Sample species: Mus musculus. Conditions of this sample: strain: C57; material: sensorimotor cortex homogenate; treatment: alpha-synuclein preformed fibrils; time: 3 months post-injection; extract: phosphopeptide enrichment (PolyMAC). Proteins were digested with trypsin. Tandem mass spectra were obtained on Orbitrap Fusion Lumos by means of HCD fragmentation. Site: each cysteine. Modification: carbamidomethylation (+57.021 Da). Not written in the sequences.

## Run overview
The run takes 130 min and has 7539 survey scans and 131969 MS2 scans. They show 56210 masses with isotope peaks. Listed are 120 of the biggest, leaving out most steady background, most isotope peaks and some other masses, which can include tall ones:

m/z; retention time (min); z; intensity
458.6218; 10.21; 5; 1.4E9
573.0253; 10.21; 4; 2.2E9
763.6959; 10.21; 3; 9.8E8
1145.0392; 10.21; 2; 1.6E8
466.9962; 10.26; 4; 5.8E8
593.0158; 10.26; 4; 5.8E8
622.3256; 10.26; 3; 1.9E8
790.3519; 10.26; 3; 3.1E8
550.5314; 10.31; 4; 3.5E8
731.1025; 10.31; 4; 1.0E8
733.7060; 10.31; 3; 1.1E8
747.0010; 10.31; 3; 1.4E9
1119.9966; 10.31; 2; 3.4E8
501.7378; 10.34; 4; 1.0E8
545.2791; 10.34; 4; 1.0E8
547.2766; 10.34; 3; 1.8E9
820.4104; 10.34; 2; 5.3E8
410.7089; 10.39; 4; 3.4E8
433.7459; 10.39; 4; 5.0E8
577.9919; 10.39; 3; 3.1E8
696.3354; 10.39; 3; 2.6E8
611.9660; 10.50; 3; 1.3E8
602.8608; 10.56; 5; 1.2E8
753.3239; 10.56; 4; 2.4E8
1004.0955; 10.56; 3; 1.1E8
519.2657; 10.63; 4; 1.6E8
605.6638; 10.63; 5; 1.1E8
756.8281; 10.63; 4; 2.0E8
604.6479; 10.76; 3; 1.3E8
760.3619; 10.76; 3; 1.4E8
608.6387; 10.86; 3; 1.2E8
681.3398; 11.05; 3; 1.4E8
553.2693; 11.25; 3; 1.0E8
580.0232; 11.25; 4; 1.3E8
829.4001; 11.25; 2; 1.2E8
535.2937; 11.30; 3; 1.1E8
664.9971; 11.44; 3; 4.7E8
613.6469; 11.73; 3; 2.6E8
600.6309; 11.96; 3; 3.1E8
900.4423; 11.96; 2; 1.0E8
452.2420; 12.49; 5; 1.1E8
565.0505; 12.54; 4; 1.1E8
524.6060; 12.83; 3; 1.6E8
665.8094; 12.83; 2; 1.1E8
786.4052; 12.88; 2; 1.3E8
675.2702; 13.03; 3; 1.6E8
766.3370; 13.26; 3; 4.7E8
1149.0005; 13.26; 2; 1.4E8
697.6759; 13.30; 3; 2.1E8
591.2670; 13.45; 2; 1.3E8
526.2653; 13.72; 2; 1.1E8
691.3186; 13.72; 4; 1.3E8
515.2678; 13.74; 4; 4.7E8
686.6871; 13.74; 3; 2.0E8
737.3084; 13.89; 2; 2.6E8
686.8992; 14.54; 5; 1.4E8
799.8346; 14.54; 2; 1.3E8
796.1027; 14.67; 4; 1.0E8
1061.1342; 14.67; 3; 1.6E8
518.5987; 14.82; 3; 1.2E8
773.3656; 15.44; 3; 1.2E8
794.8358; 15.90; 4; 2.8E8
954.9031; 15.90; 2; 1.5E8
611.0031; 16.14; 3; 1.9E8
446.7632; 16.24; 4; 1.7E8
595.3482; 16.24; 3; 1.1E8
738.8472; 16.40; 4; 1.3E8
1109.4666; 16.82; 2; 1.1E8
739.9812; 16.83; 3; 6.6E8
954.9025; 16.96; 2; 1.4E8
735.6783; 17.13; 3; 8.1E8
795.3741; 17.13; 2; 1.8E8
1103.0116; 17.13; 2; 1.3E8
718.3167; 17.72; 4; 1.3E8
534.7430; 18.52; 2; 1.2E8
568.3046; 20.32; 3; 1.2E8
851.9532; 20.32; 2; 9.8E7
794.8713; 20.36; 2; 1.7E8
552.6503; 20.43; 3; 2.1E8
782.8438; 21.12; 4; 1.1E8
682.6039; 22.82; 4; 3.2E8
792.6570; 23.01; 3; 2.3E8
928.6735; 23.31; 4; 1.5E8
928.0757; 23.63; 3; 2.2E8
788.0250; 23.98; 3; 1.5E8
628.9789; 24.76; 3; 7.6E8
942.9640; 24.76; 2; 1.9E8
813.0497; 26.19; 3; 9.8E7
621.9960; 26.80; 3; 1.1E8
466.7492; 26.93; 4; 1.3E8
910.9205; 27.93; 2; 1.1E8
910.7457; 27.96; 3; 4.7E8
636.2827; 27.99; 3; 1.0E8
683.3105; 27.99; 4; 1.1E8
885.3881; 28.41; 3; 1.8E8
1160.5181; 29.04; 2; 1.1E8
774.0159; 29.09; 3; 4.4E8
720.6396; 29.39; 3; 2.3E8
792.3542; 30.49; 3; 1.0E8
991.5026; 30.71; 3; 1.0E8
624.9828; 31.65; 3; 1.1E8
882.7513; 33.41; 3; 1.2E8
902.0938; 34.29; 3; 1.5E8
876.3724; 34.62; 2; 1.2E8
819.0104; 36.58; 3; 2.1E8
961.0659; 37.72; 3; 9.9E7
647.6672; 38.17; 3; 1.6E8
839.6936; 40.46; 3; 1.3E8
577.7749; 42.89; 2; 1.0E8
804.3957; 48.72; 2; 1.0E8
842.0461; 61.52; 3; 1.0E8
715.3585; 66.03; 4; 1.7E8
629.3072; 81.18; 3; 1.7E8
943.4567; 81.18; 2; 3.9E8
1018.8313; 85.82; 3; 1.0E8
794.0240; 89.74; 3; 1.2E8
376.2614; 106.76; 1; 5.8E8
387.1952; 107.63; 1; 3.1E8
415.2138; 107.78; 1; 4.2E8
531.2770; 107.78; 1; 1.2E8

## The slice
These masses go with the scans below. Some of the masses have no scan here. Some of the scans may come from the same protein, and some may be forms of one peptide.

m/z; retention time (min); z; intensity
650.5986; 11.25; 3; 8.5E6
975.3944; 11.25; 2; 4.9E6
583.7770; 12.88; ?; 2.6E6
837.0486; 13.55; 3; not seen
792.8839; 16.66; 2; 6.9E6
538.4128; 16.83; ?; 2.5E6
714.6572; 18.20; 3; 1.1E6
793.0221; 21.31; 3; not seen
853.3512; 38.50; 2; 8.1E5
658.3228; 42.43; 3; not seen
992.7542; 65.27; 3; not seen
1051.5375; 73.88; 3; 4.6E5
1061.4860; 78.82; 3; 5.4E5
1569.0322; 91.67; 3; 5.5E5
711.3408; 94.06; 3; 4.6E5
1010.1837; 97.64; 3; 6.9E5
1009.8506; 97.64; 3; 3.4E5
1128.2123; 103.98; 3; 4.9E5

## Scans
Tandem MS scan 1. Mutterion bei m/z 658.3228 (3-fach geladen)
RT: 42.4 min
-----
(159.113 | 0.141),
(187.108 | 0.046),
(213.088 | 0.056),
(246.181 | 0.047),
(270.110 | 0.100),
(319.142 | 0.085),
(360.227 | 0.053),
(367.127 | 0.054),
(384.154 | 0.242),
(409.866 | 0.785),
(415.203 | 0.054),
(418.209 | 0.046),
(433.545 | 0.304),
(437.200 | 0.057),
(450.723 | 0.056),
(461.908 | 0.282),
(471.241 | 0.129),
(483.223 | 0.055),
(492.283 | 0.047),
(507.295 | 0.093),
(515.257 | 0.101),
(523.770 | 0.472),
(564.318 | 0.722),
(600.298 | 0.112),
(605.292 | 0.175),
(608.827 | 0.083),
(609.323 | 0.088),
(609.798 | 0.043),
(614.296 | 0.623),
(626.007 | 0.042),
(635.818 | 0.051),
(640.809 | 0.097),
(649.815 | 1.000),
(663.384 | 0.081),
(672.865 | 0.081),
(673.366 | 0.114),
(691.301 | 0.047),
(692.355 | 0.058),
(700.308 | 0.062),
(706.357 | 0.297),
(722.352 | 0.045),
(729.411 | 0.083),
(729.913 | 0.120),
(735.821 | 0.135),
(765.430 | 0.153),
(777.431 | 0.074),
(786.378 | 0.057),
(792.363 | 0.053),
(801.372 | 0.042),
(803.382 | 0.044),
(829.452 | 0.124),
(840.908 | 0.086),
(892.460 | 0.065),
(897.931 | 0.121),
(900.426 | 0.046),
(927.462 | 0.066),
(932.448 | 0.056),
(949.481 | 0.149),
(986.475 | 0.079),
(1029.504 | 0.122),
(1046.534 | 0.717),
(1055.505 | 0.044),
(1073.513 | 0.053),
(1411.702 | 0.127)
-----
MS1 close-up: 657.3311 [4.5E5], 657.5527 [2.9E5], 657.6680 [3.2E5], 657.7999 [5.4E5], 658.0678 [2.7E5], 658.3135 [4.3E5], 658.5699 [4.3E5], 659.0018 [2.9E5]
Ion assignments: 437.200 (y7(2+)) | 786.378 (y6) | 986.475 (b9) | 1055.505 (y9-18) | 1073.513 (y9)
Peptide call: ILASCPQ[Deamidated]QSLSPESYYK selected as M+1 (0.25); alternatively ILASCPQQ[Deamidated]SLSPESYYK selected as M+1 (0.15); alternatively ILASCPQQSLSPESYYK selected as M+2 (0.10)
A deamidated peptide is hard to tell from a heavier isotope of the unmodified one.
Protein: Transport and Golgi organization protein 6 homolog (Tango6, Q8C3S2), if the peptide is right

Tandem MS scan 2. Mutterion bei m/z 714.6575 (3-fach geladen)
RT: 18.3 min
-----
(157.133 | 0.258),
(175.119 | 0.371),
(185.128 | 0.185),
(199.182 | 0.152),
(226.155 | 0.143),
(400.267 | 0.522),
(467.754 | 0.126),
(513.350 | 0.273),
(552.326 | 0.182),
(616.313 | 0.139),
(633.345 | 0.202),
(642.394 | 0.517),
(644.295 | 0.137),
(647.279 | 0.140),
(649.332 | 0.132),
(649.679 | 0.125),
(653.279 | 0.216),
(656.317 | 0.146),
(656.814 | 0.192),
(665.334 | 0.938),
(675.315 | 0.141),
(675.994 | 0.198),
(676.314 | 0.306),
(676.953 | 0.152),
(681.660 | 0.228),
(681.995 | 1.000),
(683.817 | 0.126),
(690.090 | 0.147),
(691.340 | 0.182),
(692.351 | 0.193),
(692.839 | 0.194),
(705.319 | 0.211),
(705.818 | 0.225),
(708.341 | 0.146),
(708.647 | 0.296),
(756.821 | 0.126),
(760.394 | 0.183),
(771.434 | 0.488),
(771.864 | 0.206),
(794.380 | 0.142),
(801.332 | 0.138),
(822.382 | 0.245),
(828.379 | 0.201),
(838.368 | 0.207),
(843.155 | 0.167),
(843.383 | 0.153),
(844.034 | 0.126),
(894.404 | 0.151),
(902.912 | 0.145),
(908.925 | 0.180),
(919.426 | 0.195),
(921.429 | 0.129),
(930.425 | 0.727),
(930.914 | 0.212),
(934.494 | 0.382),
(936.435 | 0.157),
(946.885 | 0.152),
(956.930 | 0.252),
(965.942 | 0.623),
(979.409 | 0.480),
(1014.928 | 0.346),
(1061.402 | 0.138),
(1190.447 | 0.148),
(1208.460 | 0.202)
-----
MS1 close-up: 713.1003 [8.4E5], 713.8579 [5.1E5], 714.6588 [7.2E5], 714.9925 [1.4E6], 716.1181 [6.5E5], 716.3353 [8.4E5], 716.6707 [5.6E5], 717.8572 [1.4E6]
Ion assignments: 157.133 (a2) | 175.119 (y1) | 185.128 (b2) | 226.155 (int(PK)) | 400.267 (y3) | 467.754 (y7(2+)) | 513.350 (y4) | 642.394 (y5) | 653.279 (y16(3+)) | 676.953 (y17(3+)) | 681.995 (precursor-98(3+)) | 708.647 (precursor-18(3+)) | 771.434 (y6) | 771.864 (y13-98(2+)) | 822.382 (y14-98(2+)) | 894.404 (b9-98) | 930.425 (y16-98(2+)) | 934.494 (y7) | 965.942 (y17-98(2+)) | 979.409 (y16(2+)) | 1014.928 (y17(2+)) | 1061.402 (b10-18) | 1190.447 (b11-18)
Peptide call: IASETHS[Phospho]EGSEYEELPKR (0.65); alternatively IASETHSEGS[Phospho]EYEELPKR (0.30)
Same sequence; the site is what is uncertain.
Protein: Proline-rich coiled-coil 2B (Prrc2b, F8WHT3)

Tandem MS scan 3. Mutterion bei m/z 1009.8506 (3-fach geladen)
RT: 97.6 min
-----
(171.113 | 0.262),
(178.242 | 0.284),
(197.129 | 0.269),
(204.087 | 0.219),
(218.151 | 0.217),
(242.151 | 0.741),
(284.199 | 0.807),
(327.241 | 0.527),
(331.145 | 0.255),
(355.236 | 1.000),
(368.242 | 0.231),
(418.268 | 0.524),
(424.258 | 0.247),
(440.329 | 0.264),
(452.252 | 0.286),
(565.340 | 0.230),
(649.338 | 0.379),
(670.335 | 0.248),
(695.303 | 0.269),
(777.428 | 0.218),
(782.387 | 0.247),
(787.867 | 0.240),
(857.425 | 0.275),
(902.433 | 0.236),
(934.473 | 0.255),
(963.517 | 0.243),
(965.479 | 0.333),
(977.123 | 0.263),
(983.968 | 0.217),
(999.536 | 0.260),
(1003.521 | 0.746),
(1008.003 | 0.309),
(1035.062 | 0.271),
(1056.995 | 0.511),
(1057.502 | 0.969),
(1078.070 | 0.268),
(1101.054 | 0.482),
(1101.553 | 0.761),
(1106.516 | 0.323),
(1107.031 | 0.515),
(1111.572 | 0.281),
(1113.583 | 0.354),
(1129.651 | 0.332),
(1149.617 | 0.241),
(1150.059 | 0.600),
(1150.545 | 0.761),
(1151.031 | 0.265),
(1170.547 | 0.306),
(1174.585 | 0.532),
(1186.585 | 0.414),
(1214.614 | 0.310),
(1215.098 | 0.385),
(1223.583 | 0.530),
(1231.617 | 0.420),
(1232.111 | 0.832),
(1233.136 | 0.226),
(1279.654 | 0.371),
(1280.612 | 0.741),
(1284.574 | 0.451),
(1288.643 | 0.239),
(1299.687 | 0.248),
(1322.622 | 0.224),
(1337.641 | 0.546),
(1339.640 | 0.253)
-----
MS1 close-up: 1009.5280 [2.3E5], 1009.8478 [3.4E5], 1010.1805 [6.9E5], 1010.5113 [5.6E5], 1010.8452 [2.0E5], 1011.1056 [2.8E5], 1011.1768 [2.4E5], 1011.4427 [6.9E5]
Ion assignments: 171.113 (b2) | 218.151 (y2) | 242.151 (int(GLA)) | 284.199 (b3) | 327.241 (a4) | 355.236 (b4) | 418.268 (y4) | 565.340 (b6-17) | 649.338 (y6) | 777.428 (y7) | 934.473 (y16-98(2+)) | 1003.521 (y9) | 1008.003 (y17-98(2+)) | 1056.995 (y17(2+)) | 1057.502 (y17(2+) 13C) | 1101.054 (y19-98(2+)) | 1101.553 (y19-98(2+) 13C) | 1106.516 (y18(2+)) | 1150.059 (y19(2+)) | 1174.585 (y20-98(2+)) | 1186.585 (y11-98) | 1223.583 (y20(2+)) | 1231.617 (y21-98(2+)) | 1232.111 (y21-98(2+) 13C) | 1280.612 (y21(2+)) | 1284.574 (y11) | 1299.687 (y12-98)
Peptide call: LGLALNFSVFYYEILNS[Phospho]PEKACSLAK (0.90)
Protein: 14-3-3 protein zeta/delta (Ywhaz, P63101) (or a close relative)

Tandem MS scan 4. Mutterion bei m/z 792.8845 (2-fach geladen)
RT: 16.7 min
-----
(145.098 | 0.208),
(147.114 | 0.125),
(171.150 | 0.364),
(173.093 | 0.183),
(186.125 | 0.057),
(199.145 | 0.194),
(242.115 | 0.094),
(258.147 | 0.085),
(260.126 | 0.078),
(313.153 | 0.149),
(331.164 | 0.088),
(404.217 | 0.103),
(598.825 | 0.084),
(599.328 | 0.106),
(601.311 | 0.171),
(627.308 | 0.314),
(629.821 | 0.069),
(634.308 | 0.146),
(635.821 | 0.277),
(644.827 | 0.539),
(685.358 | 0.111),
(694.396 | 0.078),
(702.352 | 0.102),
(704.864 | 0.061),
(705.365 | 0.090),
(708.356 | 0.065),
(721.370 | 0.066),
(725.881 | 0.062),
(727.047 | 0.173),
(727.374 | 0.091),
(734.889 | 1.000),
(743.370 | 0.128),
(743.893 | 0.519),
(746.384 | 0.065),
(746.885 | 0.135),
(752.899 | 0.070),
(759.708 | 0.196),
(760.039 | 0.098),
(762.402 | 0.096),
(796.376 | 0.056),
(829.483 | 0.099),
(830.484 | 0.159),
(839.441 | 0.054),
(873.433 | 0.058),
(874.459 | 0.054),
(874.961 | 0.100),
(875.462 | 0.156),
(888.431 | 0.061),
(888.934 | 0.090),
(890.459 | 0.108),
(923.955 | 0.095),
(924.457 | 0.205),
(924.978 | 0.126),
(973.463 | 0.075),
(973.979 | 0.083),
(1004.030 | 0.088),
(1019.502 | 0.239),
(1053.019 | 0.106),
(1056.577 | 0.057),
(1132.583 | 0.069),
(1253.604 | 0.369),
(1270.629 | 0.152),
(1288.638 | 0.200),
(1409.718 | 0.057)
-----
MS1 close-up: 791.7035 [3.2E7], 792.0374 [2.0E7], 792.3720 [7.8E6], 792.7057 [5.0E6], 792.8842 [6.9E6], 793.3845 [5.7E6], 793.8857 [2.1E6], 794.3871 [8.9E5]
Ion assignments: 147.114 (y1) | 171.150 (a2) | 199.145 (b2) | 258.147 (y2-18) | 404.217 (y4) | 601.311 (y11-98(2+)) | 634.308 (y6) | 644.827 (y12-98(2+)) | 743.893 (precursor-98(2+)) | 762.402 (y7) | 873.433 (y8-17) | 890.459 (y8) | 1019.502 (y9) | 1132.583 (y10) | 1288.638 (y12-98)
Peptide call: VVSS[Phospho]IEQKTEGAEK (0.85); alternatively VVS[Phospho]SIEQKTEGAEK (0.10)
Same sequence; the site is what is uncertain.
Protein: 14-3-3 protein zeta/delta (Ywhaz, P63101)

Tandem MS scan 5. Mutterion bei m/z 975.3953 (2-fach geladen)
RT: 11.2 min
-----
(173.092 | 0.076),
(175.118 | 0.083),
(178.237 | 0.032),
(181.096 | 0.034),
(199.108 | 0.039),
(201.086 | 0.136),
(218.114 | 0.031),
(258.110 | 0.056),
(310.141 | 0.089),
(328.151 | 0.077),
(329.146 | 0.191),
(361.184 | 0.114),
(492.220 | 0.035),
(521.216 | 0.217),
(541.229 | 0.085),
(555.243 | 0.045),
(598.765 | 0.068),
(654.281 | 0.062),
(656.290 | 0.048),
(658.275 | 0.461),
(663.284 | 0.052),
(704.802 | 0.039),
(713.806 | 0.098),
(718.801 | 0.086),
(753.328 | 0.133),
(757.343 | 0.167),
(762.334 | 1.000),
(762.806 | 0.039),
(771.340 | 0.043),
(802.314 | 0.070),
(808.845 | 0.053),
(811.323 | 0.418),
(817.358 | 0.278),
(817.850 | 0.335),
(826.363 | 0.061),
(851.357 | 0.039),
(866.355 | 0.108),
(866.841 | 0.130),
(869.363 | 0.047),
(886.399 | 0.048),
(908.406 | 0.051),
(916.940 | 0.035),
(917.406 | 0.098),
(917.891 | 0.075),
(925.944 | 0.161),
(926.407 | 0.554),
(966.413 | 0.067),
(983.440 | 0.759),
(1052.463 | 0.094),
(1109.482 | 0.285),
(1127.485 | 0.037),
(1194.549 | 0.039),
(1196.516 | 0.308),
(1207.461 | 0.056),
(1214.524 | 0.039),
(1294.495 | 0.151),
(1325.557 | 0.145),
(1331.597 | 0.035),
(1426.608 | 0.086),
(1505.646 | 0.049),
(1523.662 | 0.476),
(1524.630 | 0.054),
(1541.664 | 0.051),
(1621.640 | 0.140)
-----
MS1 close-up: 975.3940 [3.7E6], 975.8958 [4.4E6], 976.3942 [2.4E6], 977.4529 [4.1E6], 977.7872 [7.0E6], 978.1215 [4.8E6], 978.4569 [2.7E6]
Ion assignments: 173.092 (a2) | 175.118 (y1) | 181.096 (int(PT-18)) | 199.108 (int(PT)) | 201.086 (b2) | 258.110 (int(EQ)) | 310.141 (int(PTE-18)) | 328.151 (int(PTE)) | 329.146 (b3) | 361.184 (y3) | 492.220 (y8(2+)) | 521.216 (y4) | 555.243 (y10-98(2+)) | 598.765 (y11-98(2+)) | 656.290 (b6) | 658.275 (y5) | 663.284 (y12-98(2+)) | 713.806 (y13-98(2+)) | 757.343 (y6) | 762.334 (y14-98(2+)) | 802.314 (y14-18(2+)) | 811.323 (y14(2+)) | 826.363 (y15-98(2+)) | 866.355 (y15-18(2+)) | 866.841 (y15-17(2+)) | 869.363 (b9-98) | 926.407 (precursor-98(2+)) | 966.413 (b10-98) | 983.440 (y8) | 1052.463 (y9-98) | 1109.482 (y10-98) | 1196.516 (y11-98) | 1207.461 (y10) | 1294.495 (y11) | 1325.557 (y12-98) | 1331.597 (b13-98) | 1426.608 (y13-98) | 1523.662 (y14-98) | 1621.640 (y14)
Peptide call: AEQPTESGS[Phospho]PEVHCGER (0.99)
Protein: Tyrosine-protein kinase receptor TYRO3 (Tyro3, P55144)

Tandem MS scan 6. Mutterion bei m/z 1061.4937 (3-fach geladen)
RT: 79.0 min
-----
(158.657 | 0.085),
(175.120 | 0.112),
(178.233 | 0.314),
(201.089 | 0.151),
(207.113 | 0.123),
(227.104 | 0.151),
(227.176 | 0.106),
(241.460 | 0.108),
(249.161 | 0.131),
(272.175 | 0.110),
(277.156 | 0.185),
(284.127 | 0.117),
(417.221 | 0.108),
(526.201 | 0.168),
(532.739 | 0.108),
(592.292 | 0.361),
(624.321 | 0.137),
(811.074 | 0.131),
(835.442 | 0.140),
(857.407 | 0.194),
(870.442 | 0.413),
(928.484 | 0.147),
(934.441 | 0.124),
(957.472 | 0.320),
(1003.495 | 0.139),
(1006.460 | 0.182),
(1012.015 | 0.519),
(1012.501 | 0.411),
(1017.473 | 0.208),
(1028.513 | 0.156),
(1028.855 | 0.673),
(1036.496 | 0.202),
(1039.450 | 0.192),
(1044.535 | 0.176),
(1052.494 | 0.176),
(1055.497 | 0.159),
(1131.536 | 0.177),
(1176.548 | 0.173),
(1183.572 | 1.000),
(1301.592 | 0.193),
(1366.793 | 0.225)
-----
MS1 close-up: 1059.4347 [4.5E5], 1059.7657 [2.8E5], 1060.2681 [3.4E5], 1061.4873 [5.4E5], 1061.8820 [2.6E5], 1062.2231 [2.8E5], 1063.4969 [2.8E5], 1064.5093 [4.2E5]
Ion assignments: 175.120 (y1) | 249.161 (a2) | 277.156 (b2) | 417.221 (y3) | 592.292 (y10(2+)) | 835.442 (b8) | 870.442 (y7) | 957.472 (y8) | 1183.572 (y10)
Peptide call: YIFSPGGLSES[Phospho]PGQLEQQPESPLNENQR selected as M+1 (0.70); alternatively YIFS[Phospho]PGGLSESPGQLEQQPESPLNENQR selected as M+1 (0.15); alternatively YIFSPGGLS[Phospho]ESPGQLEQQPESPLNENQR selected as M+1 (0.05)
Same sequence; the site is what is uncertain.
Protein: Tyrosine-protein kinase receptor TYRO3 (Tyro3, P55144)

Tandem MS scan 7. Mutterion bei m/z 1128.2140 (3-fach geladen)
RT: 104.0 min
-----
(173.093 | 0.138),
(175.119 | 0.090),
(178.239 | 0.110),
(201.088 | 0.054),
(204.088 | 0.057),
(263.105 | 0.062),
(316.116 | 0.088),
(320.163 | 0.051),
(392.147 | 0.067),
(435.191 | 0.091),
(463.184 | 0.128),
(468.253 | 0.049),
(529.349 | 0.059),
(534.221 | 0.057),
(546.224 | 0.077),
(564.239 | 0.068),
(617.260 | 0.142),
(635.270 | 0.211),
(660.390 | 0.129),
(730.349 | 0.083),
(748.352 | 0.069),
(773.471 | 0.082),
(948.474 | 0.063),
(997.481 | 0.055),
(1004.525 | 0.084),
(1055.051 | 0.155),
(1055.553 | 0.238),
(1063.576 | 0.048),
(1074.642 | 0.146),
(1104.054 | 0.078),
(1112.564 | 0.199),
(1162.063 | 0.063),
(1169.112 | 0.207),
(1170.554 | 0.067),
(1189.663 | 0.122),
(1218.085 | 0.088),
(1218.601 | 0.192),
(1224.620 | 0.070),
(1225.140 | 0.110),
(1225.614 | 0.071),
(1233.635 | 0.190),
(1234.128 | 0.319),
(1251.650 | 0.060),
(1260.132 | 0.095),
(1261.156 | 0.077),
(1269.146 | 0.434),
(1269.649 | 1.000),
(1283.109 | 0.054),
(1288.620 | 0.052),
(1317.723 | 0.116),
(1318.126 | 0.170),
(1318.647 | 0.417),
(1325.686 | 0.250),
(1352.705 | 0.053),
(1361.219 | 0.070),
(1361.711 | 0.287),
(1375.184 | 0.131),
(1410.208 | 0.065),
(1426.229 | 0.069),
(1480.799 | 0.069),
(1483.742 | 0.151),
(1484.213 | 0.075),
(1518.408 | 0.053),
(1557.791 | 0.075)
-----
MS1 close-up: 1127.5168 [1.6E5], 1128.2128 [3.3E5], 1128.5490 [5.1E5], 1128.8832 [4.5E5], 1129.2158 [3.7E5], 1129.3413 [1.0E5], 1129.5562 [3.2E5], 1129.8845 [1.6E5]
Ion assignments: 173.093 (b2) | 175.119 (y1) | 201.088 (int(EA)) | 263.105 (int(FD)) | 316.116 (int(DEA)) | 320.163 (b3) | 392.147 (int(FDE)) | 435.191 (b4) | 463.184 (int(AFDE)) | 529.349 (y4) | 546.224 (b5-18) | 564.239 (b5) | 617.260 (b6-18) | 635.270 (b6) | 660.390 (y5) | 730.349 (b7-18) | 748.352 (b7) | 773.471 (y6) | 1004.525 (y17-98(2+)) | 1055.051 (y18-98(2+)) | 1055.553 (y18-98(2+) 13C) | 1074.642 (y9) | 1104.054 (y18(2+)) | 1112.564 (y19-98(2+)) | 1169.112 (y20-98(2+)) | 1189.663 (y10) | 1218.085 (y20(2+)) | 1233.635 (y21-98(2+)) | 1234.128 (y21-98(2+) 13C) | 1269.146 (y22-98(2+)) | 1269.649 (y22-98(2+) 13C) | 1318.126 (y22(2+)) | 1325.686 (y23-98(2+)) | 1361.219 (y24-98(2+)) | 1410.208 (y24(2+)) | 1480.799 (y12)
Peptide call: TAFDEAIAELDTLSEES[Phospho]YKDSTLIMQLLR (0.85); alternatively TAFDEAIAELDTLS[Phospho]EESYKDSTLIMQLLR (0.15)
Same sequence; the site is what is uncertain.
Protein: 14-3-3 protein zeta/delta (Ywhaz, P63101)

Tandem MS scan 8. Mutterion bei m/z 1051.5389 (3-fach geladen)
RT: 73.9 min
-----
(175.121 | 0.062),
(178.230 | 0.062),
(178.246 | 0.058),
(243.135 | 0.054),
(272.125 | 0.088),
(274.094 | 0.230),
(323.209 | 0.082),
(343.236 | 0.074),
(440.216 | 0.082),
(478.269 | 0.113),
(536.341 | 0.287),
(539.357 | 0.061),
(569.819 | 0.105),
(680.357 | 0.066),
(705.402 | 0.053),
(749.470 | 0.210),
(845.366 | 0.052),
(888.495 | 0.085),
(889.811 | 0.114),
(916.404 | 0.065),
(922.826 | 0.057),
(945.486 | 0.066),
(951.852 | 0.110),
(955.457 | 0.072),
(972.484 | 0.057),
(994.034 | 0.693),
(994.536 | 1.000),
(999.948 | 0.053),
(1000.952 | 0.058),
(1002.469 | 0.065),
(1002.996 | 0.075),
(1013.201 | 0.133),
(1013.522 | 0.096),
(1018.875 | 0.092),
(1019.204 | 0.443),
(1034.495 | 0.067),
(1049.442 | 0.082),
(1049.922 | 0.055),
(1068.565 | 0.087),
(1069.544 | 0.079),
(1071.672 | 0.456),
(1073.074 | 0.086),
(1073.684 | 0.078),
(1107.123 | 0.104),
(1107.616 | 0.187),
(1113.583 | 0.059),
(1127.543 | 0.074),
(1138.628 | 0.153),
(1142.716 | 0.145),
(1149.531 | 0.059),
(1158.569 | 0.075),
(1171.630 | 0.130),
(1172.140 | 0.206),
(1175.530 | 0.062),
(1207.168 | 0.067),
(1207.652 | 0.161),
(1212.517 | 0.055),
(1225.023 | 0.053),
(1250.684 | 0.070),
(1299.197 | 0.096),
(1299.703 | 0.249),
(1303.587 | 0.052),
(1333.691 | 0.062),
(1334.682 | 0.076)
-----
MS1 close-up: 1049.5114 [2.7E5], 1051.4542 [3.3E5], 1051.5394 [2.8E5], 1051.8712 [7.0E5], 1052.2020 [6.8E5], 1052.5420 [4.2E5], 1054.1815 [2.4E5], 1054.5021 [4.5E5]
Ion assignments: 175.121 (y1) | 272.125 (b3-18) | 323.209 (int(PPK)) | 536.341 (y10(2+)) | 749.470 (y7) | 945.486 (y18(2+)) | 955.457 (b10-98) | 994.034 (y19(2+)) | 994.536 (y19(2+) 13C) | 1018.875 (precursor-98(3+)) | 1068.565 (b11-98) | 1071.672 (y10) | 1107.123 (y21(2+)) | 1107.616 (y21(2+) 13C) | 1142.716 (y11) | 1171.630 (y22(2+)) | 1172.140 (y22(2+) 13C) | 1207.168 (y23(2+)) | 1250.684 (y24(2+)) | 1299.197 (y25(2+)) | 1299.703 (y25(2+) 13C) | 1333.691 (y26-98(2+))
Peptide call: TTSVS[Phospho]PSAELLPDSTSEEVAPPKPPLPGIR (0.50); alternatively TTS[Phospho]VSPSAELLPDSTSEEVAPPKPPLPGIR (0.15); alternatively T[Phospho]TSVSPSAELLPDSTSEEVAPPKPPLPGIR (0.15); alternatively TT[Phospho]SVSPSAELLPDSTSEEVAPPKPPLPGIR (0.05)
Same sequence; the site is what is uncertain.
Protein: CRK SH3-binding GNRP (Rapgef1, Q3UHC1)

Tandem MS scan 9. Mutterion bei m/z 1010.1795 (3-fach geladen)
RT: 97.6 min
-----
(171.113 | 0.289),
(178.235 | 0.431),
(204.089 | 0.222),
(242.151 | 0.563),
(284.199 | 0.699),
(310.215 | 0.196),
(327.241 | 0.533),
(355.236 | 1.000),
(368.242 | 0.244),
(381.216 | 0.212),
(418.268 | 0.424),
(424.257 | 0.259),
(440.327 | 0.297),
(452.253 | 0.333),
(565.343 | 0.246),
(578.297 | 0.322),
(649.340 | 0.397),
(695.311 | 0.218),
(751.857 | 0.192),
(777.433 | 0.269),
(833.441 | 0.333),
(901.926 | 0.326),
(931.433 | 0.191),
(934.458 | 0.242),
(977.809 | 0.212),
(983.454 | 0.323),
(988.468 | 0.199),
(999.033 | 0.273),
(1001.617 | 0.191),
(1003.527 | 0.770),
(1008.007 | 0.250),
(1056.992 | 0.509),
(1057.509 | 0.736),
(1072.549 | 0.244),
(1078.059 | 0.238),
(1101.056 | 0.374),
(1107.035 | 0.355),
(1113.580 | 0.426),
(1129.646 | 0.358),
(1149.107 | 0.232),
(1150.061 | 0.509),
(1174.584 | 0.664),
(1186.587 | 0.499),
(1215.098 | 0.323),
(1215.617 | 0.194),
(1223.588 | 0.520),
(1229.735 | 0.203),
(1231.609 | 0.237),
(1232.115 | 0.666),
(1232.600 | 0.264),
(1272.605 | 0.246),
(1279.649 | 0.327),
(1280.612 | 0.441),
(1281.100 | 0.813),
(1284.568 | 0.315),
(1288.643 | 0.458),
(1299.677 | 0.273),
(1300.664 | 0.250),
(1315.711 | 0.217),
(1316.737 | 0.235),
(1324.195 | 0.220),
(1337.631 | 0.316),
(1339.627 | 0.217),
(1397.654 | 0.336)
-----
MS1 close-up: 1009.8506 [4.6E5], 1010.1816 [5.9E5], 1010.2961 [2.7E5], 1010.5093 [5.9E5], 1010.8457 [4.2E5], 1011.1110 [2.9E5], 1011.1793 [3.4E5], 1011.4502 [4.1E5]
Ion assignments: 171.113 (b2) | 242.151 (int(GLA)) | 284.199 (b3) | 327.241 (a4) | 355.236 (b4) | 418.268 (y4) | 565.343 (b6-17) | 578.297 (y5) | 649.340 (y6) | 777.433 (y7) | 901.926 (y15(2+)) | 934.458 (y16-98(2+)) | 983.454 (y16(2+)) | 1003.527 (y9) | 1008.007 (y17-98(2+)) | 1056.992 (y17(2+)) | 1072.549 (y10-98) | 1101.056 (y19-98(2+)) | 1150.061 (y19(2+)) | 1174.584 (y20-98(2+)) | 1186.587 (y11-98) | 1223.588 (y20(2+)) | 1231.609 (y21-98(2+)) | 1232.115 (y21-98(2+) 13C) | 1280.612 (y21(2+)) | 1284.568 (y11) | 1299.677 (y12-98) | 1397.654 (y12)
Peptide call: LGLALNFSVFYYEILNS[Phospho]PEKACSLAK selected as M+1 (0.60); alternatively LGLALN[Deamidated]FSVFYYEILNS[Phospho]PEKACSLAK (0.40)
A deamidated peptide is hard to tell from a heavier isotope of the unmodified one.
Protein: 14-3-3 protein zeta/delta (Ywhaz, P63101) (or a close relative)

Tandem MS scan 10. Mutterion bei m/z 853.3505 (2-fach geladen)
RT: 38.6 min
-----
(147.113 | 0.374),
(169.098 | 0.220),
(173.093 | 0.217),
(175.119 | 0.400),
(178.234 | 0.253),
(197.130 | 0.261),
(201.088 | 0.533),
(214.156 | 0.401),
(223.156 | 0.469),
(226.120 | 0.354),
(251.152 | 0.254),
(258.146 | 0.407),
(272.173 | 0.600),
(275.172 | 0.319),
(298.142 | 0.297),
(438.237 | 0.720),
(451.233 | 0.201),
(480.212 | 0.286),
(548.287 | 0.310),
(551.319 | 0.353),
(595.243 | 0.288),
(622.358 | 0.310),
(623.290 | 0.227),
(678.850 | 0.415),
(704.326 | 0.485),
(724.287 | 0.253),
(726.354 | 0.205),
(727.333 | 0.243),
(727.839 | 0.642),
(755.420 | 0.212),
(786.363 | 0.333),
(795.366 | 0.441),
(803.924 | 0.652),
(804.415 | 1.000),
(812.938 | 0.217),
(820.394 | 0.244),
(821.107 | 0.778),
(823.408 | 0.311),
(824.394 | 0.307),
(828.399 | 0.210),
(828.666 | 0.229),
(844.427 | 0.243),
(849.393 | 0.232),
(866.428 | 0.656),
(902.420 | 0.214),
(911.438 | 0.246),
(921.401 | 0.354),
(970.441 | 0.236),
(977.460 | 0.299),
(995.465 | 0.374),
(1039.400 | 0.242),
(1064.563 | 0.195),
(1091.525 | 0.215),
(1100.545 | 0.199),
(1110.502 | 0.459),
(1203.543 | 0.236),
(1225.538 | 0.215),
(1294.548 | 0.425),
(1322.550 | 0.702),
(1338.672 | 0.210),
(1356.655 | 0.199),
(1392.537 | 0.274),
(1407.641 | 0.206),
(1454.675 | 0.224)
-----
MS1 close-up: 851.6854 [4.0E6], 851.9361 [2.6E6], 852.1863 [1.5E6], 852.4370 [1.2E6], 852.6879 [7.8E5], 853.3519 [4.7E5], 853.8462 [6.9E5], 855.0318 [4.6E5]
Ion assignments: 147.113 (y1) | 173.093 (a2) | 201.088 (b2) | 258.146 (y2-17) | 275.172 (y2) | 438.237 (y3) | 551.319 (y4) | 622.358 (y5) | 704.326 (y12-98(2+)) | 849.393 (y7-17) | 866.428 (y7) | 977.460 (y8-18) | 995.465 (y8) | 1110.502 (y9) | 1225.538 (y10) | 1294.548 (y11-98) | 1392.537 (y11) | 1407.641 (y12-98)
Peptide call: EAIS[Phospho]DDEDEALYQK (0.99)
Protein: Transport and Golgi organization protein 6 homolog (Tango6, Q8C3S2)

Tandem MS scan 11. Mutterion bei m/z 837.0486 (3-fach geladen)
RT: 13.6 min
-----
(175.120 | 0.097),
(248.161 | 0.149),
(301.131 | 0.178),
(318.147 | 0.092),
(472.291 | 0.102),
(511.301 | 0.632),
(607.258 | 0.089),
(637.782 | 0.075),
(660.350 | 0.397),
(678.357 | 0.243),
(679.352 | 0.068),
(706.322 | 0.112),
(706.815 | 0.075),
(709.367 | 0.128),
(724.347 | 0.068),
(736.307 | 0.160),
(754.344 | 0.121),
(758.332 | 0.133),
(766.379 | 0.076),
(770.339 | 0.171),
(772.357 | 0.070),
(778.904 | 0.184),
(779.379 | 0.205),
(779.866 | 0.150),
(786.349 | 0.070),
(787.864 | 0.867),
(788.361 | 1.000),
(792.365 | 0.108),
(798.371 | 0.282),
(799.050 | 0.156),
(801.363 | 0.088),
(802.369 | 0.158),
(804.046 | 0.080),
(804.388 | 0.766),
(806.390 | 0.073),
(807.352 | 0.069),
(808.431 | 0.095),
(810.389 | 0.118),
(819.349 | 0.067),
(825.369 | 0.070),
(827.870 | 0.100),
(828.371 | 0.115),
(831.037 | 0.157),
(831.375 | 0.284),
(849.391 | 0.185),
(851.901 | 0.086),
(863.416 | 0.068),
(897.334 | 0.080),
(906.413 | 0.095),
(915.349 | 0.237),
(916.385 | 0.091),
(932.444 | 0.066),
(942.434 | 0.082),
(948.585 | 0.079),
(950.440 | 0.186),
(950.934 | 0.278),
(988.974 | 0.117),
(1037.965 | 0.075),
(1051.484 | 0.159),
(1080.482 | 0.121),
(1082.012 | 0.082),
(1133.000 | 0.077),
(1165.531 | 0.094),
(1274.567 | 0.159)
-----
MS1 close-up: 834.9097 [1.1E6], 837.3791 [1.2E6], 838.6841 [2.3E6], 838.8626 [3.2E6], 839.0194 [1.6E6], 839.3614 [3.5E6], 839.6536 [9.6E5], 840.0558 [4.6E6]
Ion assignments: 175.120 (y1) | 318.147 (b3-18) | 511.301 (y5) | 709.367 (y7-98) | 754.344 (y20(3+)) | 801.363 (b7) | 802.369 (b14(2+)) | 804.388 (precursor-98(3+)) | 807.352 (y7) | 808.431 (y8-98) | 831.037 (precursor-18(3+)) | 831.375 (precursor-17(3+)) | 851.901 (b15(2+)) | 863.416 (y16-98(2+)) | 906.413 (y8) | 950.934 (b17-98(2+)) | 988.974 (y18-98(2+)) | 1037.965 (y18(2+)) | 1082.012 (y20-98(2+))
Peptide call: FTSVNHDAKEECGKVES[Phospho]PPAAR (0.90)
Protein: E3 ubiquitin-protein ligase Praja-1 (Pja1, O55176)

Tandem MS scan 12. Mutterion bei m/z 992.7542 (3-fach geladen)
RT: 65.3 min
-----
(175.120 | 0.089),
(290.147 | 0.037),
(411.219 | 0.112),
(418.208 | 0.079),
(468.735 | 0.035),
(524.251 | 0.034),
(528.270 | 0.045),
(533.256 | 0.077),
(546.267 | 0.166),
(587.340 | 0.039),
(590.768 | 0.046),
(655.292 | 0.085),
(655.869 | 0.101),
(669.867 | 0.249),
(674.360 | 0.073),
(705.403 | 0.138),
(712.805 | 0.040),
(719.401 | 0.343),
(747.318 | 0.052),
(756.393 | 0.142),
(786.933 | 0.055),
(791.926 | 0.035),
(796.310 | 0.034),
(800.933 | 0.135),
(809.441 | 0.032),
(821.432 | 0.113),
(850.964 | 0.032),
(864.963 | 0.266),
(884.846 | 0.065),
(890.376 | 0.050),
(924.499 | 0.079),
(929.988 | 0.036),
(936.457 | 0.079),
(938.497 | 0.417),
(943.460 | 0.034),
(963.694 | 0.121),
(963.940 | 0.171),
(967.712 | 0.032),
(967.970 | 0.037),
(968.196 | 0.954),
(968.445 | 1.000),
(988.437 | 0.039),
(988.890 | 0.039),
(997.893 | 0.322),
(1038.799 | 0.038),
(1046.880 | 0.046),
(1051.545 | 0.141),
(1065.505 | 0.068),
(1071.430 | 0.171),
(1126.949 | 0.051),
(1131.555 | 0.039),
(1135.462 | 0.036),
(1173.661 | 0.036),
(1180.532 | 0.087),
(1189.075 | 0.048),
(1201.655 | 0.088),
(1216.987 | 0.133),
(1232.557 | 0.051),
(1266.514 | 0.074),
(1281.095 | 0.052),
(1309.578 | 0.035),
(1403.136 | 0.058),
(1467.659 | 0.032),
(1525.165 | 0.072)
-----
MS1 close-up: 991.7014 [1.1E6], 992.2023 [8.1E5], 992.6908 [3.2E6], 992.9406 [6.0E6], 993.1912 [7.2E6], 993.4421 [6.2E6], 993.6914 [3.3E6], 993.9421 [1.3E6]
Ion assignments: 175.120 (y1) | 290.147 (y2) | 1216.987 (y19(2+)) | 1266.514 (y9)
Peptide call: LSDGGLLLSYDGSS[Phospho]YTTY[Phospho]M[Oxidation]KEEVDR selected as M+1 (0.10); alternatively LSDGGLLLS[Phospho]YDGSSYTTY[Phospho]M[Oxidation]KEEVDR selected as M+1 (0.10); alternatively LSDGGLLLSYDGSSYT[Phospho]TY[Phospho]M[Oxidation]KEEVDR selected as M+1 (0.05); alternatively LSDGGLLLSYDGS[Phospho]SYTTY[Phospho]M[Oxidation]KEEVDR selected as M+1 (0.05)
Same sequence; the site is what is uncertain.
Protein: Acetyl-CoA carboxylase 1 (Acaca, Q5SWU9), if the peptide is right

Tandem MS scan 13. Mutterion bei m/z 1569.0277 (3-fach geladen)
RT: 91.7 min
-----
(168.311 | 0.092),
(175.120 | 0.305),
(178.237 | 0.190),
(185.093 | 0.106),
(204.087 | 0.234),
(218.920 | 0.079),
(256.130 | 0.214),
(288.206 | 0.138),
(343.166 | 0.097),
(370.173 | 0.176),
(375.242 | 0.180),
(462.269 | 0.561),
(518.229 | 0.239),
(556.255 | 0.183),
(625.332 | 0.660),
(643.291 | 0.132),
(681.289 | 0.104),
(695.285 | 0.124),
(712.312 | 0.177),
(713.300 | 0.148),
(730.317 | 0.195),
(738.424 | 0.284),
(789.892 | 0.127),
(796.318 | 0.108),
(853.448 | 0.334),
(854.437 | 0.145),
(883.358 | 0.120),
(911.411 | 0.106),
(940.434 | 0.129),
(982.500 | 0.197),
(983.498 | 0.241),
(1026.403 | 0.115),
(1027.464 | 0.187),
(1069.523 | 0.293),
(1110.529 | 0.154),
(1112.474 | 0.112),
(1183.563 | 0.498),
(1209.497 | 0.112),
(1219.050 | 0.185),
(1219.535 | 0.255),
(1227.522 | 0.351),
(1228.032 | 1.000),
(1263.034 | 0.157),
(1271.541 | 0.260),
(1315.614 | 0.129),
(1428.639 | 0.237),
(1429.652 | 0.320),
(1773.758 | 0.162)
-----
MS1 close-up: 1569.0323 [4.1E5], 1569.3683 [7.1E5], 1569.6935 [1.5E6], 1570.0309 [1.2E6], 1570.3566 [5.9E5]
Ion assignments: 175.120 (y1) | 185.093 (b2) | 256.130 (b3) | 288.206 (y2) | 370.173 (b4) | 375.242 (y3) | 462.269 (y4) | 518.229 (int(PSAFD)) | 556.255 (b5) | 625.332 (y5) | 643.291 (b6) | 681.289 (int(PSAFDY)) | 712.312 (b7-18) | 713.300 (b7-17) | 730.317 (b7) | 738.424 (y6) | 853.448 (y7) | 982.500 (y8) | 983.498 (y8 13C) | 1069.523 (y9) | 1110.529 (b11-98) | 1183.563 (y10) | 1227.522 (y21(2+)) | 1228.032 (y21(2+) 13C) | 1428.639 (y12) | 1429.652 (y12 13C) | 1773.758 (y15)
Peptide call: SPANWSSPLT[Phospho]SPTNTSQNTLSPSAFDYDTENMNSEDIYSSLR (0.90)

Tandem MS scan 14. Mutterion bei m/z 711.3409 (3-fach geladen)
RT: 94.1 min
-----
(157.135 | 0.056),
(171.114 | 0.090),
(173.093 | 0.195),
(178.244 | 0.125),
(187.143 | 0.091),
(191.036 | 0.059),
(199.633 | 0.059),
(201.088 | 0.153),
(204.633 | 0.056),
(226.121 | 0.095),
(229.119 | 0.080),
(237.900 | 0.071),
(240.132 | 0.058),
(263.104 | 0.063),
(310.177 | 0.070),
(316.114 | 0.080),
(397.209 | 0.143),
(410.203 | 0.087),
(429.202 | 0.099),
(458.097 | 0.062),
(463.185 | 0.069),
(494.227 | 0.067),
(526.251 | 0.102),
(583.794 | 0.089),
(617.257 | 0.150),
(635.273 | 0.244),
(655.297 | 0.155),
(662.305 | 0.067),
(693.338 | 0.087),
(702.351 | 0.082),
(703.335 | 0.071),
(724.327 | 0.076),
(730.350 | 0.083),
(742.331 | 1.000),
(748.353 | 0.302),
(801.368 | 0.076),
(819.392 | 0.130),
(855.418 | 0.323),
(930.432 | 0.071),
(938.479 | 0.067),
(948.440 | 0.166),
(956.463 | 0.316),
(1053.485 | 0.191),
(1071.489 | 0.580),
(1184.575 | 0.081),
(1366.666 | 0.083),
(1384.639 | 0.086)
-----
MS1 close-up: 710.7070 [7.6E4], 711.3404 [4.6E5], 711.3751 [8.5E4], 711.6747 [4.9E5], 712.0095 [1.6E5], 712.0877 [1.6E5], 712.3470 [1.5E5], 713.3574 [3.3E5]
Relative to scan 7, the neutral mass is about 1250.62 Da lighter. Shared peaks include scan 7's b2, b6 and b7.
Ion assignments: 173.093 (b2) | 201.088 (int(EA)) | 229.119 (int(LD)) | 263.104 (int(FD)) | 310.177 (y2) | 316.114 (int(DEA)) | 397.209 (y3) | 429.202 (int(DEAI)) | 463.185 (int(AFDE)) | 526.251 (y4) | 617.257 (b6-18) | 635.273 (b6) | 655.297 (y5) | 724.327 (y6-18) | 730.350 (b7-18) | 742.331 (y6) | 748.353 (b7) | 801.368 (b8-18) | 819.392 (b8) | 855.418 (y7) | 930.432 (b9-18) | 948.440 (b9) | 956.463 (y8) | 1053.485 (y9-18) | 1071.489 (y9) | 1184.575 (y10) | 1384.639 (y12)
Peptide call: TAFDEAIAELDTLSEESYK (0.99)
Protein: 14-3-3 protein zeta/delta (Ywhaz, P63101)

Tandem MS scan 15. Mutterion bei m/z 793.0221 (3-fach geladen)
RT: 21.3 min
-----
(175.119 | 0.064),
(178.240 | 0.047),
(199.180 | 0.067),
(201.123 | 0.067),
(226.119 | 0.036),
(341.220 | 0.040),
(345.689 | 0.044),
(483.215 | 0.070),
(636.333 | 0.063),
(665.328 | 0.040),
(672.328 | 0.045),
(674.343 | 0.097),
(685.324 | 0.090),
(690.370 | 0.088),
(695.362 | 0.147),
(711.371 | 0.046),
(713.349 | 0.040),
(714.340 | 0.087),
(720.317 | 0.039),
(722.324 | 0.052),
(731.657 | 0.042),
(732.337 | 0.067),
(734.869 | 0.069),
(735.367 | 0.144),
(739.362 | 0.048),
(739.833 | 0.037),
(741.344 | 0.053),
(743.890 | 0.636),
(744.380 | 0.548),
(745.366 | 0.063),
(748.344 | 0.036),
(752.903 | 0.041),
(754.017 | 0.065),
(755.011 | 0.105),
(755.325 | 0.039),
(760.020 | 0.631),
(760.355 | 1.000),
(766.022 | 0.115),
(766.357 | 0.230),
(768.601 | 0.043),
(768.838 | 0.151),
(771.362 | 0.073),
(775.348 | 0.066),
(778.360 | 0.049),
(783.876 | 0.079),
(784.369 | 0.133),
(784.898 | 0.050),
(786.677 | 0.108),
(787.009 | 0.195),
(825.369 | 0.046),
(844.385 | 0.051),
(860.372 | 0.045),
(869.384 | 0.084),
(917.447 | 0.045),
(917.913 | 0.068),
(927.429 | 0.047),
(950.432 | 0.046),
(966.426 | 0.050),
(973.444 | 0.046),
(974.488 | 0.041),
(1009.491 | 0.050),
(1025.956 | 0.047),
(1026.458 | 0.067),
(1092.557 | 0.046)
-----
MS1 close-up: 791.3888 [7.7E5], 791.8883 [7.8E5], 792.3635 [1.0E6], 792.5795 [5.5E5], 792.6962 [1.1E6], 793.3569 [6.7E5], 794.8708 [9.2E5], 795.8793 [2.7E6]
Ion assignments: 175.119 (y1) | 201.123 (b2) | 483.215 (y8(2+)) | 732.337 (y13-17(2+)) | 735.367 (b13-98(2+)) | 760.020 (precursor-98(3+)) | 760.355 (precursor-98(3+) 13C) | 775.348 (b13-18(2+)) | 784.369 (b13(2+)) | 786.677 (precursor-18(3+)) | 787.009 (precursor-17(3+)) | 869.384 (y15(2+)) | 917.913 (y16-18(2+))
Peptide call: LSRS[Phospho]DEQLSSLDRDSGQCSR selected as M+1 (0.15); alternatively LSRSDEQLS[Phospho]SLDRDSGQCSR selected as M+1 (0.05); alternatively LSRSDEQLSS[Phospho]LDRDSGQCSR selected as M+1 (0.05)
Same sequence; the site is what is uncertain.
Protein: CRK SH3-binding GNRP (Rapgef1, Q3UHC1), if the peptide is right

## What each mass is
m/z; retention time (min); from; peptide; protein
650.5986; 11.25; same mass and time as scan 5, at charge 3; AEQPTESGS[Phospho]PEVHCGER; Tyro3
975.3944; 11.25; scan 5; AEQPTESGS[Phospho]PEVHCGER; Tyro3
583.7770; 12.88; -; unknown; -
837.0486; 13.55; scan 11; FTSVNHDAKEECGKVES[Phospho]PPAAR; Pja1
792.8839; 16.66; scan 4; VVSS[Phospho]IEQKTEGAEK (site uncertain); Ywhaz
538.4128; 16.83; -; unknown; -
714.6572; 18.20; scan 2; IASETHS[Phospho]EGSEYEELPKR (site uncertain); Prrc2b
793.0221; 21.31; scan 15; LSRS[Phospho]DEQLSSLDRDSGQCSR selected as M+1 (only a guess); Rapgef1, if the peptide is right
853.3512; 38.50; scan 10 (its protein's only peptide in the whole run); EAIS[Phospho]DDEDEALYQK; Tango6 (rests on one peptide)
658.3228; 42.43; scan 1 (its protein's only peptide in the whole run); ILASCPQ[Deamidated]QSLSPESYYK selected as M+1 (only a guess); Tango6, if the peptide is right (rests on one peptide)
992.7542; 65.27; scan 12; LSDGGLLLSYDGSS[Phospho]YTTY[Phospho]M[Oxidation]KEEVDR selected as M+1 (only a guess); Acaca, if the peptide is right
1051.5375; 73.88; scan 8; TTSVS[Phospho]PSAELLPDSTSEEVAPPKPPLPGIR (site uncertain); Rapgef1
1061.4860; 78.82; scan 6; YIFSPGGLSES[Phospho]PGQLEQQPESPLNENQR selected as M+1 (site uncertain); Tyro3
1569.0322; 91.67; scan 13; SPANWSSPLT[Phospho]SPTNTSQNTLSPSAFDYDTENMNSEDIYSSLR; -
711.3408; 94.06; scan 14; TAFDEAIAELDTLSEESYK; Ywhaz
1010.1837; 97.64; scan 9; LGLALNFSVFYYEILNS[Phospho]PEKACSLAK selected as M+1 (uncertain); Ywhaz (or a close relative)
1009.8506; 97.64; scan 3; LGLALNFSVFYYEILNS[Phospho]PEKACSLAK; Ywhaz (or a close relative)
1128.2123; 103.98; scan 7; TAFDEAIAELDTLSEES[Phospho]YKDSTLIMQLLR (site uncertain); Ywhaz

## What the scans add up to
- Scans 3, 4, 7, 9 and 14: 4 peptides of 14-3-3 protein zeta/delta (Ywhaz, P63101). These scans cover residues 61-74 and 168-222 of its 245 residues. 1 of the peptides could also come from a close relative.
- Scans 5 and 6: 2 peptides of Tyrosine-protein kinase receptor TYRO3 (Tyro3, P55144). These scans cover residues 800-816 and 839-866 of its 880 residues.